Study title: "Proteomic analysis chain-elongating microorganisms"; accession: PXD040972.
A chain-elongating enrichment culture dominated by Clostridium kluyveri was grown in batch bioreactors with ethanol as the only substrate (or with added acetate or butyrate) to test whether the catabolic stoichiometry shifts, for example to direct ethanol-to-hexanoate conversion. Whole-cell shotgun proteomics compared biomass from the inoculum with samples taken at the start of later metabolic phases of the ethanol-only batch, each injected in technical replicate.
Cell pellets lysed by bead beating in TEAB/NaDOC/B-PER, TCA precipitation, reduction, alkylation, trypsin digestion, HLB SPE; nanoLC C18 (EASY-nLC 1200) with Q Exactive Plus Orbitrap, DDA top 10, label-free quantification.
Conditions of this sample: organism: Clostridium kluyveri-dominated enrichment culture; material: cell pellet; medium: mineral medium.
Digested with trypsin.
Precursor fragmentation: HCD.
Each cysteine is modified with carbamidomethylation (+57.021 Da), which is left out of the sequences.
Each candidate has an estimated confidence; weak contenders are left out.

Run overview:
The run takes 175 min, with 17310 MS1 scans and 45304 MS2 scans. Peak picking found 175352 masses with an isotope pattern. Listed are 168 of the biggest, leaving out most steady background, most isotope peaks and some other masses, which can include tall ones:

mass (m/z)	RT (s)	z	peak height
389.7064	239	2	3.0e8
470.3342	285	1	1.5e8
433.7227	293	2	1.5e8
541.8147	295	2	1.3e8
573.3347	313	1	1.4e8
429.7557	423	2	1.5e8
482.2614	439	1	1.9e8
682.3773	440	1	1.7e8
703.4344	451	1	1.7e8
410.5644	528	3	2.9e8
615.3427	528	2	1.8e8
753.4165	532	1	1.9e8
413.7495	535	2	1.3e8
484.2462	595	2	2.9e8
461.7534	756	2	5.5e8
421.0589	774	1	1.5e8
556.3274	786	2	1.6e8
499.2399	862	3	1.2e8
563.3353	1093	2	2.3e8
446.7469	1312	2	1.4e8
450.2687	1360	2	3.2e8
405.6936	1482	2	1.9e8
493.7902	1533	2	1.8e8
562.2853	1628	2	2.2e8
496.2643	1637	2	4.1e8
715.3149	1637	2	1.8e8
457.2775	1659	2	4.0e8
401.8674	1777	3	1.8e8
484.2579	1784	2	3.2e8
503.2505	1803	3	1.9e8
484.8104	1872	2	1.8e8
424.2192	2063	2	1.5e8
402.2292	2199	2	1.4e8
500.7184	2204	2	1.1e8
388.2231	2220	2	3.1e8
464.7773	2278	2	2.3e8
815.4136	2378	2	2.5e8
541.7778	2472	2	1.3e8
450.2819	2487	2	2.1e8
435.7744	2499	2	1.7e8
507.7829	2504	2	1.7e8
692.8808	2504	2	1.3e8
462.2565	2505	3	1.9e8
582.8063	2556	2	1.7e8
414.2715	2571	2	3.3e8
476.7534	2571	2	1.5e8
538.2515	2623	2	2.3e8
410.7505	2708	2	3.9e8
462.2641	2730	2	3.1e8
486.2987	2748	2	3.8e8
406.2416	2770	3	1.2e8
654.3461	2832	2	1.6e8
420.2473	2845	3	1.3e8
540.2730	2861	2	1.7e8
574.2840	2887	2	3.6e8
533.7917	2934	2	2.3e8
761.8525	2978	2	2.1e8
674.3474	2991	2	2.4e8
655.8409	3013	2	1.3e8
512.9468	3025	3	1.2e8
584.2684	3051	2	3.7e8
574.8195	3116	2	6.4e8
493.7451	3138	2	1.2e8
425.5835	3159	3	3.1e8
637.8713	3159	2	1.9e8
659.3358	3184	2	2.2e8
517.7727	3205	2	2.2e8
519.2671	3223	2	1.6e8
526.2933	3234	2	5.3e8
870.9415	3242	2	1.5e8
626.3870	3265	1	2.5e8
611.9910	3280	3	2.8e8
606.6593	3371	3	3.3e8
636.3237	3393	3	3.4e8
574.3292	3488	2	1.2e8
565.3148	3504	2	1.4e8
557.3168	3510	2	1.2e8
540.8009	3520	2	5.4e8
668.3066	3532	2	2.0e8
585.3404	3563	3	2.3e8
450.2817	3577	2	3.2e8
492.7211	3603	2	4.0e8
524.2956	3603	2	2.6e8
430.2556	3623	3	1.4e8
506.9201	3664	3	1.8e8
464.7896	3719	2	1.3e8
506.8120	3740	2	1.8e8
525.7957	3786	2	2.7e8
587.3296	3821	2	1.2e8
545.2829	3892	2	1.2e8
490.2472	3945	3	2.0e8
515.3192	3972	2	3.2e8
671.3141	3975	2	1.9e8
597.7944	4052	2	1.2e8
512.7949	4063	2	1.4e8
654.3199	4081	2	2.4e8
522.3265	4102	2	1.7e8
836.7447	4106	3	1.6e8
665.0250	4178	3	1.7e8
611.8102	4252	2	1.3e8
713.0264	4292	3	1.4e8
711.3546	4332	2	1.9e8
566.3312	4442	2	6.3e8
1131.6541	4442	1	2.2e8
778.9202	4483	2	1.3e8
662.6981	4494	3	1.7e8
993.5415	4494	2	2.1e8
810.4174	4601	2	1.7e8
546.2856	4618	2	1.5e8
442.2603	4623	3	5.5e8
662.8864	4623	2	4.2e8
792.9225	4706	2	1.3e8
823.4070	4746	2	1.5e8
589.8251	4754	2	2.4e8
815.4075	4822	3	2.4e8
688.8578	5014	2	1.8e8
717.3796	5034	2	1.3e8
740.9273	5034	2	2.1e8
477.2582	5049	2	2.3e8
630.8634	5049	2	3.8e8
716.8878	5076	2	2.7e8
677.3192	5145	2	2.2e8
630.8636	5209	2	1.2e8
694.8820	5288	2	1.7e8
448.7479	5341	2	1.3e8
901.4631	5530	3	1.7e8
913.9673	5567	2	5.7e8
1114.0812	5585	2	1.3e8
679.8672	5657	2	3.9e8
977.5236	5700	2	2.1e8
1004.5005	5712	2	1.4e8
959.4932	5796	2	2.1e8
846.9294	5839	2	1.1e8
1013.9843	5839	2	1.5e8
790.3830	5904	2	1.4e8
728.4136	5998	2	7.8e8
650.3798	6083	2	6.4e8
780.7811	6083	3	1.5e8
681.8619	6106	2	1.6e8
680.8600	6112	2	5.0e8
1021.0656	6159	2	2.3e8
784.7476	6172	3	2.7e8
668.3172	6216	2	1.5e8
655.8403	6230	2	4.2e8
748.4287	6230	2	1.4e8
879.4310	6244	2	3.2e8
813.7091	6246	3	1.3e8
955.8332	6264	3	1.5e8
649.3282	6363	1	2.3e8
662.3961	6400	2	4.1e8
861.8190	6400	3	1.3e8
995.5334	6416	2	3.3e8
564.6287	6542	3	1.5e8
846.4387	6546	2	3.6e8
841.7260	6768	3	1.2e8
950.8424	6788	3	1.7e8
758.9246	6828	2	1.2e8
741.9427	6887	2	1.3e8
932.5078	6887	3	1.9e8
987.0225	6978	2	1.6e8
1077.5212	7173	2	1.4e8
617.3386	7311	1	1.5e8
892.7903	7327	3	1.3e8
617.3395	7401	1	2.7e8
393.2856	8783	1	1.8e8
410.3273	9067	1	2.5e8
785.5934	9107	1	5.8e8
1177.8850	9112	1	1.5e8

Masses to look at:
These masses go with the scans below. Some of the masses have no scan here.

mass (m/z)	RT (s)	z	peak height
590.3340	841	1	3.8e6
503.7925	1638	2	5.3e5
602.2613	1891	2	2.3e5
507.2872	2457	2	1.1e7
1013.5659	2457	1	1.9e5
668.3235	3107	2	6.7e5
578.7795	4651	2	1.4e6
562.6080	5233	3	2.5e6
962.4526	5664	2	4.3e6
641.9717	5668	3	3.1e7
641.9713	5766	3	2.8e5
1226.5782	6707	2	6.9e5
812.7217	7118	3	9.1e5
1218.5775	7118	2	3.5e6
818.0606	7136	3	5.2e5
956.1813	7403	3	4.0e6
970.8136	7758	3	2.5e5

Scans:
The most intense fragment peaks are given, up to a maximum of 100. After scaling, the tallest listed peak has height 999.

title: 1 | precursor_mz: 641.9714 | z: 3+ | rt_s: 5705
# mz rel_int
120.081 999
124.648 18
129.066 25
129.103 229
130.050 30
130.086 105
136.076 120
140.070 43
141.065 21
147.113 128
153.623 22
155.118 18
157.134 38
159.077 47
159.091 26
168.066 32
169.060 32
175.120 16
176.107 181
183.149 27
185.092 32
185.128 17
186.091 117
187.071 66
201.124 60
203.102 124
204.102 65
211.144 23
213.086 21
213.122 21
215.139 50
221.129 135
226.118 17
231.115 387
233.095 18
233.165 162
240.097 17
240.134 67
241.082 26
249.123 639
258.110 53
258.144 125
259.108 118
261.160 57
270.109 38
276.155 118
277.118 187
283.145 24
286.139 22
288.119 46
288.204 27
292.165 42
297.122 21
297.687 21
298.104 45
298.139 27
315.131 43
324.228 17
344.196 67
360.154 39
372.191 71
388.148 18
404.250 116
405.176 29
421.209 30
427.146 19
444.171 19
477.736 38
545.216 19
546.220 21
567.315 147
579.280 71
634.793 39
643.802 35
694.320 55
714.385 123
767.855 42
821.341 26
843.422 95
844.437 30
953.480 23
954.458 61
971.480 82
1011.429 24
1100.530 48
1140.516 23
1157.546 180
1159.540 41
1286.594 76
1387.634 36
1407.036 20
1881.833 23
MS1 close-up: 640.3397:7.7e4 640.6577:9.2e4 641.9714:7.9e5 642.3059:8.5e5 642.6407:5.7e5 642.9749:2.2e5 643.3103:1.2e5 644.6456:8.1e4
Sequence: EFIFTEGEQEFYKEK
Probability: 0.99
Peak identities:
120.081,imm(F)
129.103,y1-H2O
130.086,y1-NH3
136.076,imm(Y)
147.113,y1
159.077,int. EG-CO
169.060,int. EG-H2O
187.071,int. EG
233.165,int. FI-CO
240.097,int. EQ-H2O
249.123,a2
258.110,int. EQ
258.144,y2-H2O
259.108,b2-H2O
261.160,int. FI
270.109,int. TEG-H2O
276.155,y2
277.118,b2
288.119,int. TEG
292.165,int. YK
315.131,int. GEQ
372.191,b3-H2O
404.250,y3
405.176,int. QEF
421.209,int. YKE
444.171,int. EGEQ
477.736,y7-NH3(2+)
567.315,y4
579.280,y9(2+)
634.793,y10-H2O(2+)
643.802,y10(2+)
694.320,y11(2+)
714.385,y5
767.855,y12(2+)
843.422,y6
953.480,y7-H2O
954.458,y7-NH3
971.480,y7
1100.530,y8
1140.516,y9-NH3
1157.546,y9
1286.594,y10
1387.634,y11

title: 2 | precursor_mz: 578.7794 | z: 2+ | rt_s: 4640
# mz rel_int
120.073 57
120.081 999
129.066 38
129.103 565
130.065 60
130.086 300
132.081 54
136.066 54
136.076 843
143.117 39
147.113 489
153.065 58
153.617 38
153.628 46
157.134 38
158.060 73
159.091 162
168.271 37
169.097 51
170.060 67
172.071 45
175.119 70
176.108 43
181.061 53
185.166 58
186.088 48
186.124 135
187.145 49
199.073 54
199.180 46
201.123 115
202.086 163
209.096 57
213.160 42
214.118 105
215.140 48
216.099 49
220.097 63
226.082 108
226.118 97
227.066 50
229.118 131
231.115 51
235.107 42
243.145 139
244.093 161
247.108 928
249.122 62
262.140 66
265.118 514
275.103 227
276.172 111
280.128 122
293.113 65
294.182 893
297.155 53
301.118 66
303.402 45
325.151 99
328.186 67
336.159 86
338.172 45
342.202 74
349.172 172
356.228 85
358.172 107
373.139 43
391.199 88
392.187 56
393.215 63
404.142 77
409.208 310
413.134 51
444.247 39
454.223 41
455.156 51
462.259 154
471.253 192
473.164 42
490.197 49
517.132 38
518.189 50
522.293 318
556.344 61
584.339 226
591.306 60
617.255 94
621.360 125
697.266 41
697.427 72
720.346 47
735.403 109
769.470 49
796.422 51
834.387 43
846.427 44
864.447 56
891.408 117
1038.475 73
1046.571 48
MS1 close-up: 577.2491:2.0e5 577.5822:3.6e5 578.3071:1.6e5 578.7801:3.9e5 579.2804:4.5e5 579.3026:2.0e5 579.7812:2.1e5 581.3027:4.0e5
Sequence: EYENVLDFK
Probability: 0.99
Peak identities:
120.081,imm(F)
129.103,y1-H2O
130.086,y1-NH3
136.076,imm(Y)
147.113,y1
185.166,int. VL-CO
186.124,int. NV-CO
201.123,int. LD-CO
213.160,int. VL
214.118,int. NV
216.099,int. EN-CO
226.082,int. EN-H2O
229.118,int. LD
244.093,int. EN
265.118,a2
275.103,b2-H2O
276.172,y2-H2O
293.113,b2
294.182,y2
328.186,int. VLD
391.199,y3-H2O
404.142,b3-H2O
409.208,y3
518.189,b4-H2O
522.293,y4
617.255,b5-H2O
621.360,y5
735.403,y6
864.447,y7
Another precursor seems to contribute: NKDIIIFGNEELSDK (3+), giving b2 243.145, y2 262.140, y3 349.172, b3 358.172, y4 462.259, b4 471.253, b5 584.339, b6 697.427, y6 720.346, y7 834.387, y8 891.408, y9 1038.475

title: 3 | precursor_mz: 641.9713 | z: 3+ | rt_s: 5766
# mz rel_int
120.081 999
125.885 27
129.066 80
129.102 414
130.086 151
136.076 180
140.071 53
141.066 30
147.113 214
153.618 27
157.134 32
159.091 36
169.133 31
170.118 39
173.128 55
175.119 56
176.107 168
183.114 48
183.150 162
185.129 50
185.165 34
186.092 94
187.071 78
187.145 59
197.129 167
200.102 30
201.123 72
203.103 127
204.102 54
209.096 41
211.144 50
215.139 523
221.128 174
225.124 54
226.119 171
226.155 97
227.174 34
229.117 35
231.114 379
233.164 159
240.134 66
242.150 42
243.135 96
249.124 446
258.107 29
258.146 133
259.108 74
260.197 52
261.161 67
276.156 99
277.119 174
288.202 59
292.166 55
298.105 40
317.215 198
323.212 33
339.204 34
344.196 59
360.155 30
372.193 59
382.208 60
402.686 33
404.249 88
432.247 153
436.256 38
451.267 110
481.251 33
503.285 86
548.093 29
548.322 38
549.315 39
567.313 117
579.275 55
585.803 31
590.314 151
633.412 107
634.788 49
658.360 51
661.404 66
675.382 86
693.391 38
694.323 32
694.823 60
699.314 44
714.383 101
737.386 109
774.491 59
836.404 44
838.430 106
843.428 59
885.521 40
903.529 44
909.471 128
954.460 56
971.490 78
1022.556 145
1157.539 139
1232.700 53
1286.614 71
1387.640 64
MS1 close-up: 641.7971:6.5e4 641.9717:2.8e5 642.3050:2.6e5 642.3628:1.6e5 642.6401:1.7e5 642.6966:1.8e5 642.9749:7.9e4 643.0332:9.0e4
The same precursor as scan 1. Recurring here: scan 1's y4, y5, y6, y7, y9, y9(2+), y11 and y11(2+).
Sequence: EFIFTEGEQEFYKEK
Probability: 0.99
Peak identities:
120.081,imm(F)
129.102,y1-H2O
130.086,y1-NH3
136.076,imm(Y)
147.113,y1
249.124,a2
258.146,y2-H2O
259.108,b2-H2O
276.156,y2
277.119,b2
372.193,b3-H2O
404.249,y3
567.313,y4
579.275,y9(2+)
634.788,y10-H2O(2+)
694.323,y11(2+)
714.383,y5
843.428,y6
954.460,y7-NH3
971.490,y7
1157.539,y9
1387.640,y11

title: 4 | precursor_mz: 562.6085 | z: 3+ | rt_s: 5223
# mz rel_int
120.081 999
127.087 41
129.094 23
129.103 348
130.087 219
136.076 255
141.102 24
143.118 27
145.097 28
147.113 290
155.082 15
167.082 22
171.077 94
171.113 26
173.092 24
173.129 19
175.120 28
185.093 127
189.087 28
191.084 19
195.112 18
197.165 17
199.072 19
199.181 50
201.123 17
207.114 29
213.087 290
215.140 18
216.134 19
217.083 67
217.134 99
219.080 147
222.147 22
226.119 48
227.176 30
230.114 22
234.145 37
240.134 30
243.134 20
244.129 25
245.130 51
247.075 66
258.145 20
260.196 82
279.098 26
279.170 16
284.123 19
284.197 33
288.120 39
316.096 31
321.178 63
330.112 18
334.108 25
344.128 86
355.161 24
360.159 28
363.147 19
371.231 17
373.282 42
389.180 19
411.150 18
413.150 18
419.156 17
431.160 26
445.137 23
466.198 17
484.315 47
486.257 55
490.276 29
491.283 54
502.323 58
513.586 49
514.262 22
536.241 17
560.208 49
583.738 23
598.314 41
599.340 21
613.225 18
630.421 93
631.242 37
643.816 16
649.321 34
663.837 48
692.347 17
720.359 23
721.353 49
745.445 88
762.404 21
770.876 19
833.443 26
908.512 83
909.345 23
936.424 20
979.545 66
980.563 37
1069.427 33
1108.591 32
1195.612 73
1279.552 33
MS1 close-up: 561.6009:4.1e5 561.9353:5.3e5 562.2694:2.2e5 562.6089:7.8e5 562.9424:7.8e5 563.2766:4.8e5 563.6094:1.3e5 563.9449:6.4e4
Sequence: FPDMSEAYDKELIK
Probability: 0.99
Peak identities:
120.081,imm(F)
129.103,y1-H2O
130.087,y1-NH3
136.076,imm(Y)
147.113,y1
185.093,int. PD-CO
189.087,int. SE-CO
191.084,int. MS-CO
199.072,int. SE-H2O
199.181,int. LI-CO
213.087,int. PD
215.140,int. EL-CO
216.134,int. DK-CO
217.083,int. SE
217.134,a2
219.080,int. MS
227.176,int. LI
240.134,int. KE-H2O
243.134,int. EL
244.129,int. DK
245.130,b2
247.075,int. DM
258.145,int. KE
260.196,y2
279.098,int. YD
288.120,int. SEA
316.096,int. DMS-H2O
334.108,int. DMS
344.128,int. PDM
360.159,b3
371.231,int. KEL
373.282,y3
431.160,int. PDMS
484.315,y4-H2O
486.257,int. DKEL
490.276,y8(2+)
502.323,y4
513.586,y13(3+)
583.738,b10-H2O(2+)
598.314,y10(2+)
630.421,y5
631.242,int. PDMSEA
663.837,y11(2+)
721.353,y12(2+)
745.445,y6
908.512,y7
979.545,y8
1108.591,y9
1195.612,y10

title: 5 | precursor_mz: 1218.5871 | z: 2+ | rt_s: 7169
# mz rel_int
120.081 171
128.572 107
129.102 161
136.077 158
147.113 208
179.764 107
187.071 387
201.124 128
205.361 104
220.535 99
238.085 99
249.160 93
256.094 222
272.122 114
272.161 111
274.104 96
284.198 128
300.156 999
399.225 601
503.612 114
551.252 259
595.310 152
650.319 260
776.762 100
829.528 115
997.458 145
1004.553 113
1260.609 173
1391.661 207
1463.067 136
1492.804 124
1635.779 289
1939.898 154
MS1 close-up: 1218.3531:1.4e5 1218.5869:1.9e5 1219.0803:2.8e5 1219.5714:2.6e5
Sequence: DALVVGDMPFMSYQTSVYDAVK
Probability: 0.90
Peak identities:
120.081,imm(F)
129.102,y1-H2O
136.077,imm(Y)
147.113,y1
187.071,b2
272.161,a3
284.198,int. ALV
300.156,b3
399.225,b4
595.310,y5
1260.609,y11
1391.661,y12
1635.779,y14

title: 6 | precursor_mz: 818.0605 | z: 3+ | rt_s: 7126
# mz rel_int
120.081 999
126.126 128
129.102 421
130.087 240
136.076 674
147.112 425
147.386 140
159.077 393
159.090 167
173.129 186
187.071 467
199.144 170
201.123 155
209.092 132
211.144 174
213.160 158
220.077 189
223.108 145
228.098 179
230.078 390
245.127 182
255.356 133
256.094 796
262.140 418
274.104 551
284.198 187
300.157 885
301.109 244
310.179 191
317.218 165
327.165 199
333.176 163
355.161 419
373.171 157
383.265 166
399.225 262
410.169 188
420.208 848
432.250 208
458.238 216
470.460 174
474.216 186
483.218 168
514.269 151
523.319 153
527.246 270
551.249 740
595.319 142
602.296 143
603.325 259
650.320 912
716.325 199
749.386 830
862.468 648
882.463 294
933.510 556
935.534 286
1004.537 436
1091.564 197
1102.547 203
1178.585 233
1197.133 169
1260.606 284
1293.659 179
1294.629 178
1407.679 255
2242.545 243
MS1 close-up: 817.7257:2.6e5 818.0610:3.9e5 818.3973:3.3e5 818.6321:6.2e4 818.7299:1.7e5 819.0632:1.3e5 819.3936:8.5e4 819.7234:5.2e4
Sequence: DALVVGDMPFM(+15.99)SYQTSVYDAVK
Probability: 0.45
Close rivals: DALVVGDM(+15.99)PFMSYQTSVYDAVK - 0.45
Peak identities (first sequence):
120.081,imm(F)
129.102,y1-H2O
130.087,y1-NH3
136.076,imm(Y)
147.112,y1
159.077,a2
187.071,b2
284.198,int. ALV
300.157,b3
317.218,y3
383.265,int. ALVV
399.225,b4
432.250,y4
595.319,y5
882.463,y8
1260.606,y11

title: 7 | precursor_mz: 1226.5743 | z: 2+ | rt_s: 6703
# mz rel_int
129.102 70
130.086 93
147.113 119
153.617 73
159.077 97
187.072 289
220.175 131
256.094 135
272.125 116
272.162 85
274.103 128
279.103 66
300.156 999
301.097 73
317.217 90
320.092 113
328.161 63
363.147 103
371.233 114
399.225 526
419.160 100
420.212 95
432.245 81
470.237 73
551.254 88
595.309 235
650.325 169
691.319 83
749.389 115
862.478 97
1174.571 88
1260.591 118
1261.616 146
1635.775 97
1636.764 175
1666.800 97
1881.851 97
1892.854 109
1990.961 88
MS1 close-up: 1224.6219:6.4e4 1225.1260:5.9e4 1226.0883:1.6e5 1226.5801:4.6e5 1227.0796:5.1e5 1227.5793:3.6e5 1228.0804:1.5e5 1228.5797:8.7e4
Compared with scan 5, the neutral mass is about 15.97 Da heavier. Shared peaks include scan 5's b2, b3, b4, y1, y5 and y14.
Sequence: DALVVGDM(+15.99)PFMSYQTSVYDAVK
Probability: 0.85
Peak identities:
129.102,y1-H2O
130.086,y1-NH3
147.113,y1
159.077,a2
187.072,b2
272.125,int. VGD
272.162,a3
300.156,b3
317.217,y3
320.092,int. GDM(+15.99)
399.225,b4
419.160,int. VGDM(+15.99)
432.245,y4
595.309,y5
1635.775,y14

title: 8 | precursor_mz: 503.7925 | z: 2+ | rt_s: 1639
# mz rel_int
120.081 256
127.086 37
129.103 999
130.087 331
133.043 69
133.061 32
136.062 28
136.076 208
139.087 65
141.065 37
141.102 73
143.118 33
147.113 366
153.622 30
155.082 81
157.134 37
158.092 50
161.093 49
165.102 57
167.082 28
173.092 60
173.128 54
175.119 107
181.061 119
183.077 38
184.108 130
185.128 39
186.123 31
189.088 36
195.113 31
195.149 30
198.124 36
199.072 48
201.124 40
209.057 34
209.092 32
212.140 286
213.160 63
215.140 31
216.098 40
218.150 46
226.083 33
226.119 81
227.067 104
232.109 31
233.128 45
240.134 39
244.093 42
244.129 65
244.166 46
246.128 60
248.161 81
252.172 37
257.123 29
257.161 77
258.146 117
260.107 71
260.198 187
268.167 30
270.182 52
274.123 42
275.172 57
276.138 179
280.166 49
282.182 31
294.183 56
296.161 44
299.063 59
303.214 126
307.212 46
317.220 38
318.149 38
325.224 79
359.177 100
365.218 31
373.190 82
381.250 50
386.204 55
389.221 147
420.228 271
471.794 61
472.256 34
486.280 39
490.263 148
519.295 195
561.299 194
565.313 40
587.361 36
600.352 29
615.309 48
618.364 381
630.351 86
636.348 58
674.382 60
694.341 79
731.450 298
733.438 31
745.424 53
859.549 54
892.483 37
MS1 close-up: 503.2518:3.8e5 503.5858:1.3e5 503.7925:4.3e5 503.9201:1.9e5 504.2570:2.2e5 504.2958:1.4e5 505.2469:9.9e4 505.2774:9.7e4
Sequence: M(+15.99)KIVVCLK
Probability: 0.99
Peak identities:
129.103,y1-H2O
130.087,y1-NH3
133.043,imm(C(cam))
147.113,y1
212.140,b2-CH4SO
260.198,y2
276.138,b2
294.183,b5(2+)
325.224,b3-CH4SO
359.177,int. VVC
373.190,int. VCL
389.221,b3
420.228,y3
471.794,precursor-CH4SO(2+)
472.256,int. IVVC
519.295,y4
587.361,b5
618.364,y5
731.450,y6
859.549,y7

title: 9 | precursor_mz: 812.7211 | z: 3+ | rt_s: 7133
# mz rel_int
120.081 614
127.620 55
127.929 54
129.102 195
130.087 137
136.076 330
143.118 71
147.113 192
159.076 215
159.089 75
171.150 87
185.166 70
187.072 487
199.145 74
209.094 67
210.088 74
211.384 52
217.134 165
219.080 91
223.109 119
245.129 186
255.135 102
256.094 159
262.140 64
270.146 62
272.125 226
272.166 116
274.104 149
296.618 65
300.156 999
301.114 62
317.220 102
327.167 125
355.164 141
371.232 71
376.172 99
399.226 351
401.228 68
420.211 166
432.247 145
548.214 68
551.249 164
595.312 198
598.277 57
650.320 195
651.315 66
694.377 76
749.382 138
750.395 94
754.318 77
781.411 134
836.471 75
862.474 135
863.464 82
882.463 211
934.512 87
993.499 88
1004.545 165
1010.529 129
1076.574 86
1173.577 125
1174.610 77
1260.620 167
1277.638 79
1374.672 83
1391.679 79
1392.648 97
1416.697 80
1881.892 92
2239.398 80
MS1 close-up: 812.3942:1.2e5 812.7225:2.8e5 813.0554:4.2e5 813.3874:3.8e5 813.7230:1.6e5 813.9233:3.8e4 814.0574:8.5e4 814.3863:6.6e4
The same neutral mass as scan 5, in a different charge state. The peaks in common include that scan's b2, b3, b4, y1, y5 and y11.
Sequence: DALVVGDMPFMSYQTSVYDAVK
Probability: 0.99
Peak identities:
120.081,imm(F)
129.102,y1-H2O
130.087,y1-NH3
136.076,imm(Y)
147.113,y1
159.076,a2
171.150,int. VV-CO
187.072,b2
199.145,int. VV
217.134,int. PF-CO
219.080,int. MS
245.129,int. PF
272.125,int. VGD
272.166,a3
300.156,b3
317.220,y3
371.232,a4
376.172,int. MPF
399.226,b4
432.247,y4
595.312,y5
694.377,y6
781.411,y7
882.463,y8
993.499,y9-NH3
1010.529,y9
1173.577,y10
1260.620,y11

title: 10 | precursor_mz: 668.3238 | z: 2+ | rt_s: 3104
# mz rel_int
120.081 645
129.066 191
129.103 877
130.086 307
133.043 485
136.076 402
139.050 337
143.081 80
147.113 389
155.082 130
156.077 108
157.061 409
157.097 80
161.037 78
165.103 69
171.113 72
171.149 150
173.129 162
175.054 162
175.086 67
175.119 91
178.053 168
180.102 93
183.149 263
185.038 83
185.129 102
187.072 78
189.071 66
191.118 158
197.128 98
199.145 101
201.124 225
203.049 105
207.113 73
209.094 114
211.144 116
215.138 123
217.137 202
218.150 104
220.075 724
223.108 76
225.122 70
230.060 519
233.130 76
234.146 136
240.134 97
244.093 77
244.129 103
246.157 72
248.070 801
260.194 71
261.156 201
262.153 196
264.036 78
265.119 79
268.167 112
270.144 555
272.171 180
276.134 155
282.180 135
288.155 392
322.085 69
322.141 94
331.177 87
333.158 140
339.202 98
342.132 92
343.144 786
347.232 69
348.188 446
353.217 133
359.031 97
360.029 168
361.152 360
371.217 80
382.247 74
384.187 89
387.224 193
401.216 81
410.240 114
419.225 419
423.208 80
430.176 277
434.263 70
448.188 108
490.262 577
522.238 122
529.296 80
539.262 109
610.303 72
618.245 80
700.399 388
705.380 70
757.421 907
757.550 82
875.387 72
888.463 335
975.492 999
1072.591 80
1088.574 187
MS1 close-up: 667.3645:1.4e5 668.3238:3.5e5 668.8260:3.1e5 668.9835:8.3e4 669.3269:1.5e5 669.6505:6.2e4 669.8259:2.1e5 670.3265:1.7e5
Sequence: CSISMGPIAASNK
Probability: 0.99
Peak identities:
129.103,y1-H2O
130.086,y1-NH3
133.043,a1
143.081,int. AA
147.113,y1
155.082,int. GP
173.129,int. SI-CO
183.149,int. PI-CO
185.129,int. IA
201.124,int. SI
211.144,int. PI
220.075,a2
230.060,b2-H2O
244.129,y2-NH3
248.070,b2
261.156,y2
268.167,int. GPI
270.144,int. SIS-H2O
282.180,int. PIA
288.155,int. SIS
333.158,a3
339.202,int. GPIA
343.144,b3-H2O
348.188,y3
353.217,int. PIAA
361.152,b3
401.216,y4-H2O
419.225,y4
430.176,b4-H2O
448.188,b4
490.262,y5
700.399,y7
757.421,y8
888.463,y9
975.492,y10
1088.574,y11

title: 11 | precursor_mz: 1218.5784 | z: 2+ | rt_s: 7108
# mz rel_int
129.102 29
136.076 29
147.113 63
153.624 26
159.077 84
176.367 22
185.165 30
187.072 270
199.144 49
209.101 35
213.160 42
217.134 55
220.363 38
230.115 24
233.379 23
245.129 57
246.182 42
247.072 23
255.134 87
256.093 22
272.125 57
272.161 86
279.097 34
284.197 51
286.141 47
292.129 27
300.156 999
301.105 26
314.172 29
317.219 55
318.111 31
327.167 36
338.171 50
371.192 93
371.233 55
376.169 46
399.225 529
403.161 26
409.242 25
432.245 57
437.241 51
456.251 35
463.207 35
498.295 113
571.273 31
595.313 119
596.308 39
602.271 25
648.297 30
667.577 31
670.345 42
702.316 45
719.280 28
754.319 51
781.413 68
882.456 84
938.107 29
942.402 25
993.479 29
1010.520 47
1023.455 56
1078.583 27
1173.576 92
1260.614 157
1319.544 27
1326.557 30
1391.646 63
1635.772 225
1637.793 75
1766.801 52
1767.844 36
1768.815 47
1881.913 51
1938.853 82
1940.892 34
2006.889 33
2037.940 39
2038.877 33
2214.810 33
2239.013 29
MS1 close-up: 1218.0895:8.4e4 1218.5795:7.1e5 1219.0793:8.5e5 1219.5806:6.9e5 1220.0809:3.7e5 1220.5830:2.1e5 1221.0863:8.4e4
The same neutral mass as scan 9, at another charge and at about the same time. The peaks in common include scan 9's y3, y4, y5, y7, y8, y9, y10 and y11.
Sequence: DALVVGDMPFMSYQTSVYDAVK
Probability: 0.99
Peak identities:
129.102,y1-H2O
136.076,imm(Y)
147.113,y1
159.077,a2
185.165,int. LV-CO
187.072,b2
199.144,int. VV
213.160,int. LV
217.134,int. PF-CO
230.115,int. QT
245.129,int. PF
246.182,y2
272.125,int. VGD
272.161,a3
279.097,int. YD
284.197,int. ALV
286.141,int. DAV
292.129,int. YQ
300.156,b3
317.219,y3
371.192,int. VVGD
371.233,a4
376.169,int. MPF
399.225,b4
432.245,y4
498.295,b5
595.313,y5
670.345,b7
781.413,y7
882.456,y8
993.479,y9-NH3
1010.520,y9
1173.576,y10
1260.614,y11
1391.646,y12
1635.772,y14
1766.801,y15
1938.853,y17
2037.940,y18

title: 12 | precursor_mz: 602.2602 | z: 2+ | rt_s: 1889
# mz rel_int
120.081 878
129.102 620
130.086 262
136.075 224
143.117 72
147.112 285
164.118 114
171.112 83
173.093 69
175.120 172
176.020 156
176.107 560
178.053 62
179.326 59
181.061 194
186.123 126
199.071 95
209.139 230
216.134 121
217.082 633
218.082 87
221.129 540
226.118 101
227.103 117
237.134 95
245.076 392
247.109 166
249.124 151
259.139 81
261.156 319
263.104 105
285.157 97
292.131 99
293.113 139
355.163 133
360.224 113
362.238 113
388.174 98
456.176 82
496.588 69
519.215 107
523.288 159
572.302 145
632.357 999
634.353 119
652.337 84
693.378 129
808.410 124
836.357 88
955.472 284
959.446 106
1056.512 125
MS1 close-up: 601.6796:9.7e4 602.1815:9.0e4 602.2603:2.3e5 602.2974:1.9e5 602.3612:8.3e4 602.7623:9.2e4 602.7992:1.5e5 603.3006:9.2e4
Sequence: DEGSYEYVNK
Probability: 0.99
Peak identities:
129.102,y1-H2O
130.086,y1-NH3
136.075,imm(Y)
147.112,y1
217.082,a2
245.076,b2
261.156,y2
360.224,y3
456.176,int. YEY
523.288,y4
652.337,y5
959.446,y8

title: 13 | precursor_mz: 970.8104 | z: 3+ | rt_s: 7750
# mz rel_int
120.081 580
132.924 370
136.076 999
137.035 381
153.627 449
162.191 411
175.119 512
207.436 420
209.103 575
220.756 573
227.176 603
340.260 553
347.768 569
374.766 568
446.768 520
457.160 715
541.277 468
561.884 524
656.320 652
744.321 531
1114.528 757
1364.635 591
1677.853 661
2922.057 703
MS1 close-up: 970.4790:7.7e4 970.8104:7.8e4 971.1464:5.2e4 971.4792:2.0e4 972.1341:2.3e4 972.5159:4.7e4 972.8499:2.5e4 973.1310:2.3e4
Sequence: LILIYNVFPEDDISYGEINSYFER with an M+1 precursor
Probability: 0.45
Close rivals: LILIYN(+0.98)VFPEDDISYGEINSYFER - 0.15
Peak identities (first sequence):
120.081,imm(F)
136.076,imm(Y)
175.119,y1
227.176,b2
340.260,b3
457.160,int. PEDD
1114.528,y9
1364.635,y11

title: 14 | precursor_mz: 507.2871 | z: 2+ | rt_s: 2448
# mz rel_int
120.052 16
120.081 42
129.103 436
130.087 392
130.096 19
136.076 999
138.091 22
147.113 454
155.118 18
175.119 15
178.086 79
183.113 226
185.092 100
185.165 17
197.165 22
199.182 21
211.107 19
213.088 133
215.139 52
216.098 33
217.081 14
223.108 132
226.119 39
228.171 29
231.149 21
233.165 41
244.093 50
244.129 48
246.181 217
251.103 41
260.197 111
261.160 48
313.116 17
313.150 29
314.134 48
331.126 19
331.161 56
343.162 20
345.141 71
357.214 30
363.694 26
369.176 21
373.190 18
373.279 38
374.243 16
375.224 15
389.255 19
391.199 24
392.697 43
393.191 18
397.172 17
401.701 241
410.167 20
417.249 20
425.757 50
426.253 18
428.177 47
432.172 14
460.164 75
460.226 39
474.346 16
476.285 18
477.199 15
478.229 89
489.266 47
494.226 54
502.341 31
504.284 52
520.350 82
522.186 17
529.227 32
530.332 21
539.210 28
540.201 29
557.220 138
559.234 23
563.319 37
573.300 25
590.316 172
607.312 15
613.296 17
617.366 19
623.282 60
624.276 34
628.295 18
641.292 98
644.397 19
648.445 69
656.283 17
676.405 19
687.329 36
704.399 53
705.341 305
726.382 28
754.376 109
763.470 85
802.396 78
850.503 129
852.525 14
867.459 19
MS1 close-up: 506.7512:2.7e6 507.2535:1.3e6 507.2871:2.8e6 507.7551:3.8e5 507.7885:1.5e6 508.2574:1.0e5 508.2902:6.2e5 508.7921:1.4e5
Sequence: YSDKFIIK
Probability: 0.99
Peak identities:
120.081,imm(F)
129.103,y1-H2O
130.087,y1-NH3
136.076,imm(Y)
147.113,y1
223.108,a2
233.165,int. FI-CO
244.129,int. DK
251.103,b2
260.197,y2
261.160,int. FI
313.150,int. SDK-H2O
331.161,int. SDK
369.176,b6-NH3(2+)
373.279,y3
374.243,int. FII
389.255,int. KFI
391.199,int. DKF
425.757,y7(2+)
477.199,b4-NH3
478.229,int. SDKF
494.226,b4
502.341,y4-H2O
504.284,int. DKFI
520.350,y4
613.296,a5
623.282,b5-H2O
641.292,b5
648.445,y5
726.382,a6
754.376,b6
763.470,y6
850.503,y7
867.459,b7

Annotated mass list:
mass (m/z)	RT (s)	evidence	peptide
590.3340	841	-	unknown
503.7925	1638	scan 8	M(+15.99)KIVVCLK
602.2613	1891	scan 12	DEGSYEYVNK
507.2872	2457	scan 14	YSDKFIIK
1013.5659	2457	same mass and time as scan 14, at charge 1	YSDKFIIK
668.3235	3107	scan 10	CSISMGPIAASNK
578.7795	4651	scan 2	EYENVLDFK
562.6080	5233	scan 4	FPDMSEAYDKELIK
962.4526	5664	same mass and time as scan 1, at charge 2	EFIFTEGEQEFYKEK
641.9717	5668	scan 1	EFIFTEGEQEFYKEK
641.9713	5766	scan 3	EFIFTEGEQEFYKEK
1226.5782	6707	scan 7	DALVVGDM(+15.99)PFMSYQTSVYDAVK
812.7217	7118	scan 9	DALVVGDMPFMSYQTSVYDAVK
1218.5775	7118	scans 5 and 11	DALVVGDMPFMSYQTSVYDAVK
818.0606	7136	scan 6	DALVVGDMPFM(+15.99)SYQTSVYDAVK (site uncertain)
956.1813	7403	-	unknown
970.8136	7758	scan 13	LILIYNVFPEDDISYGEINSYFER with an M+1 precursor (only a guess)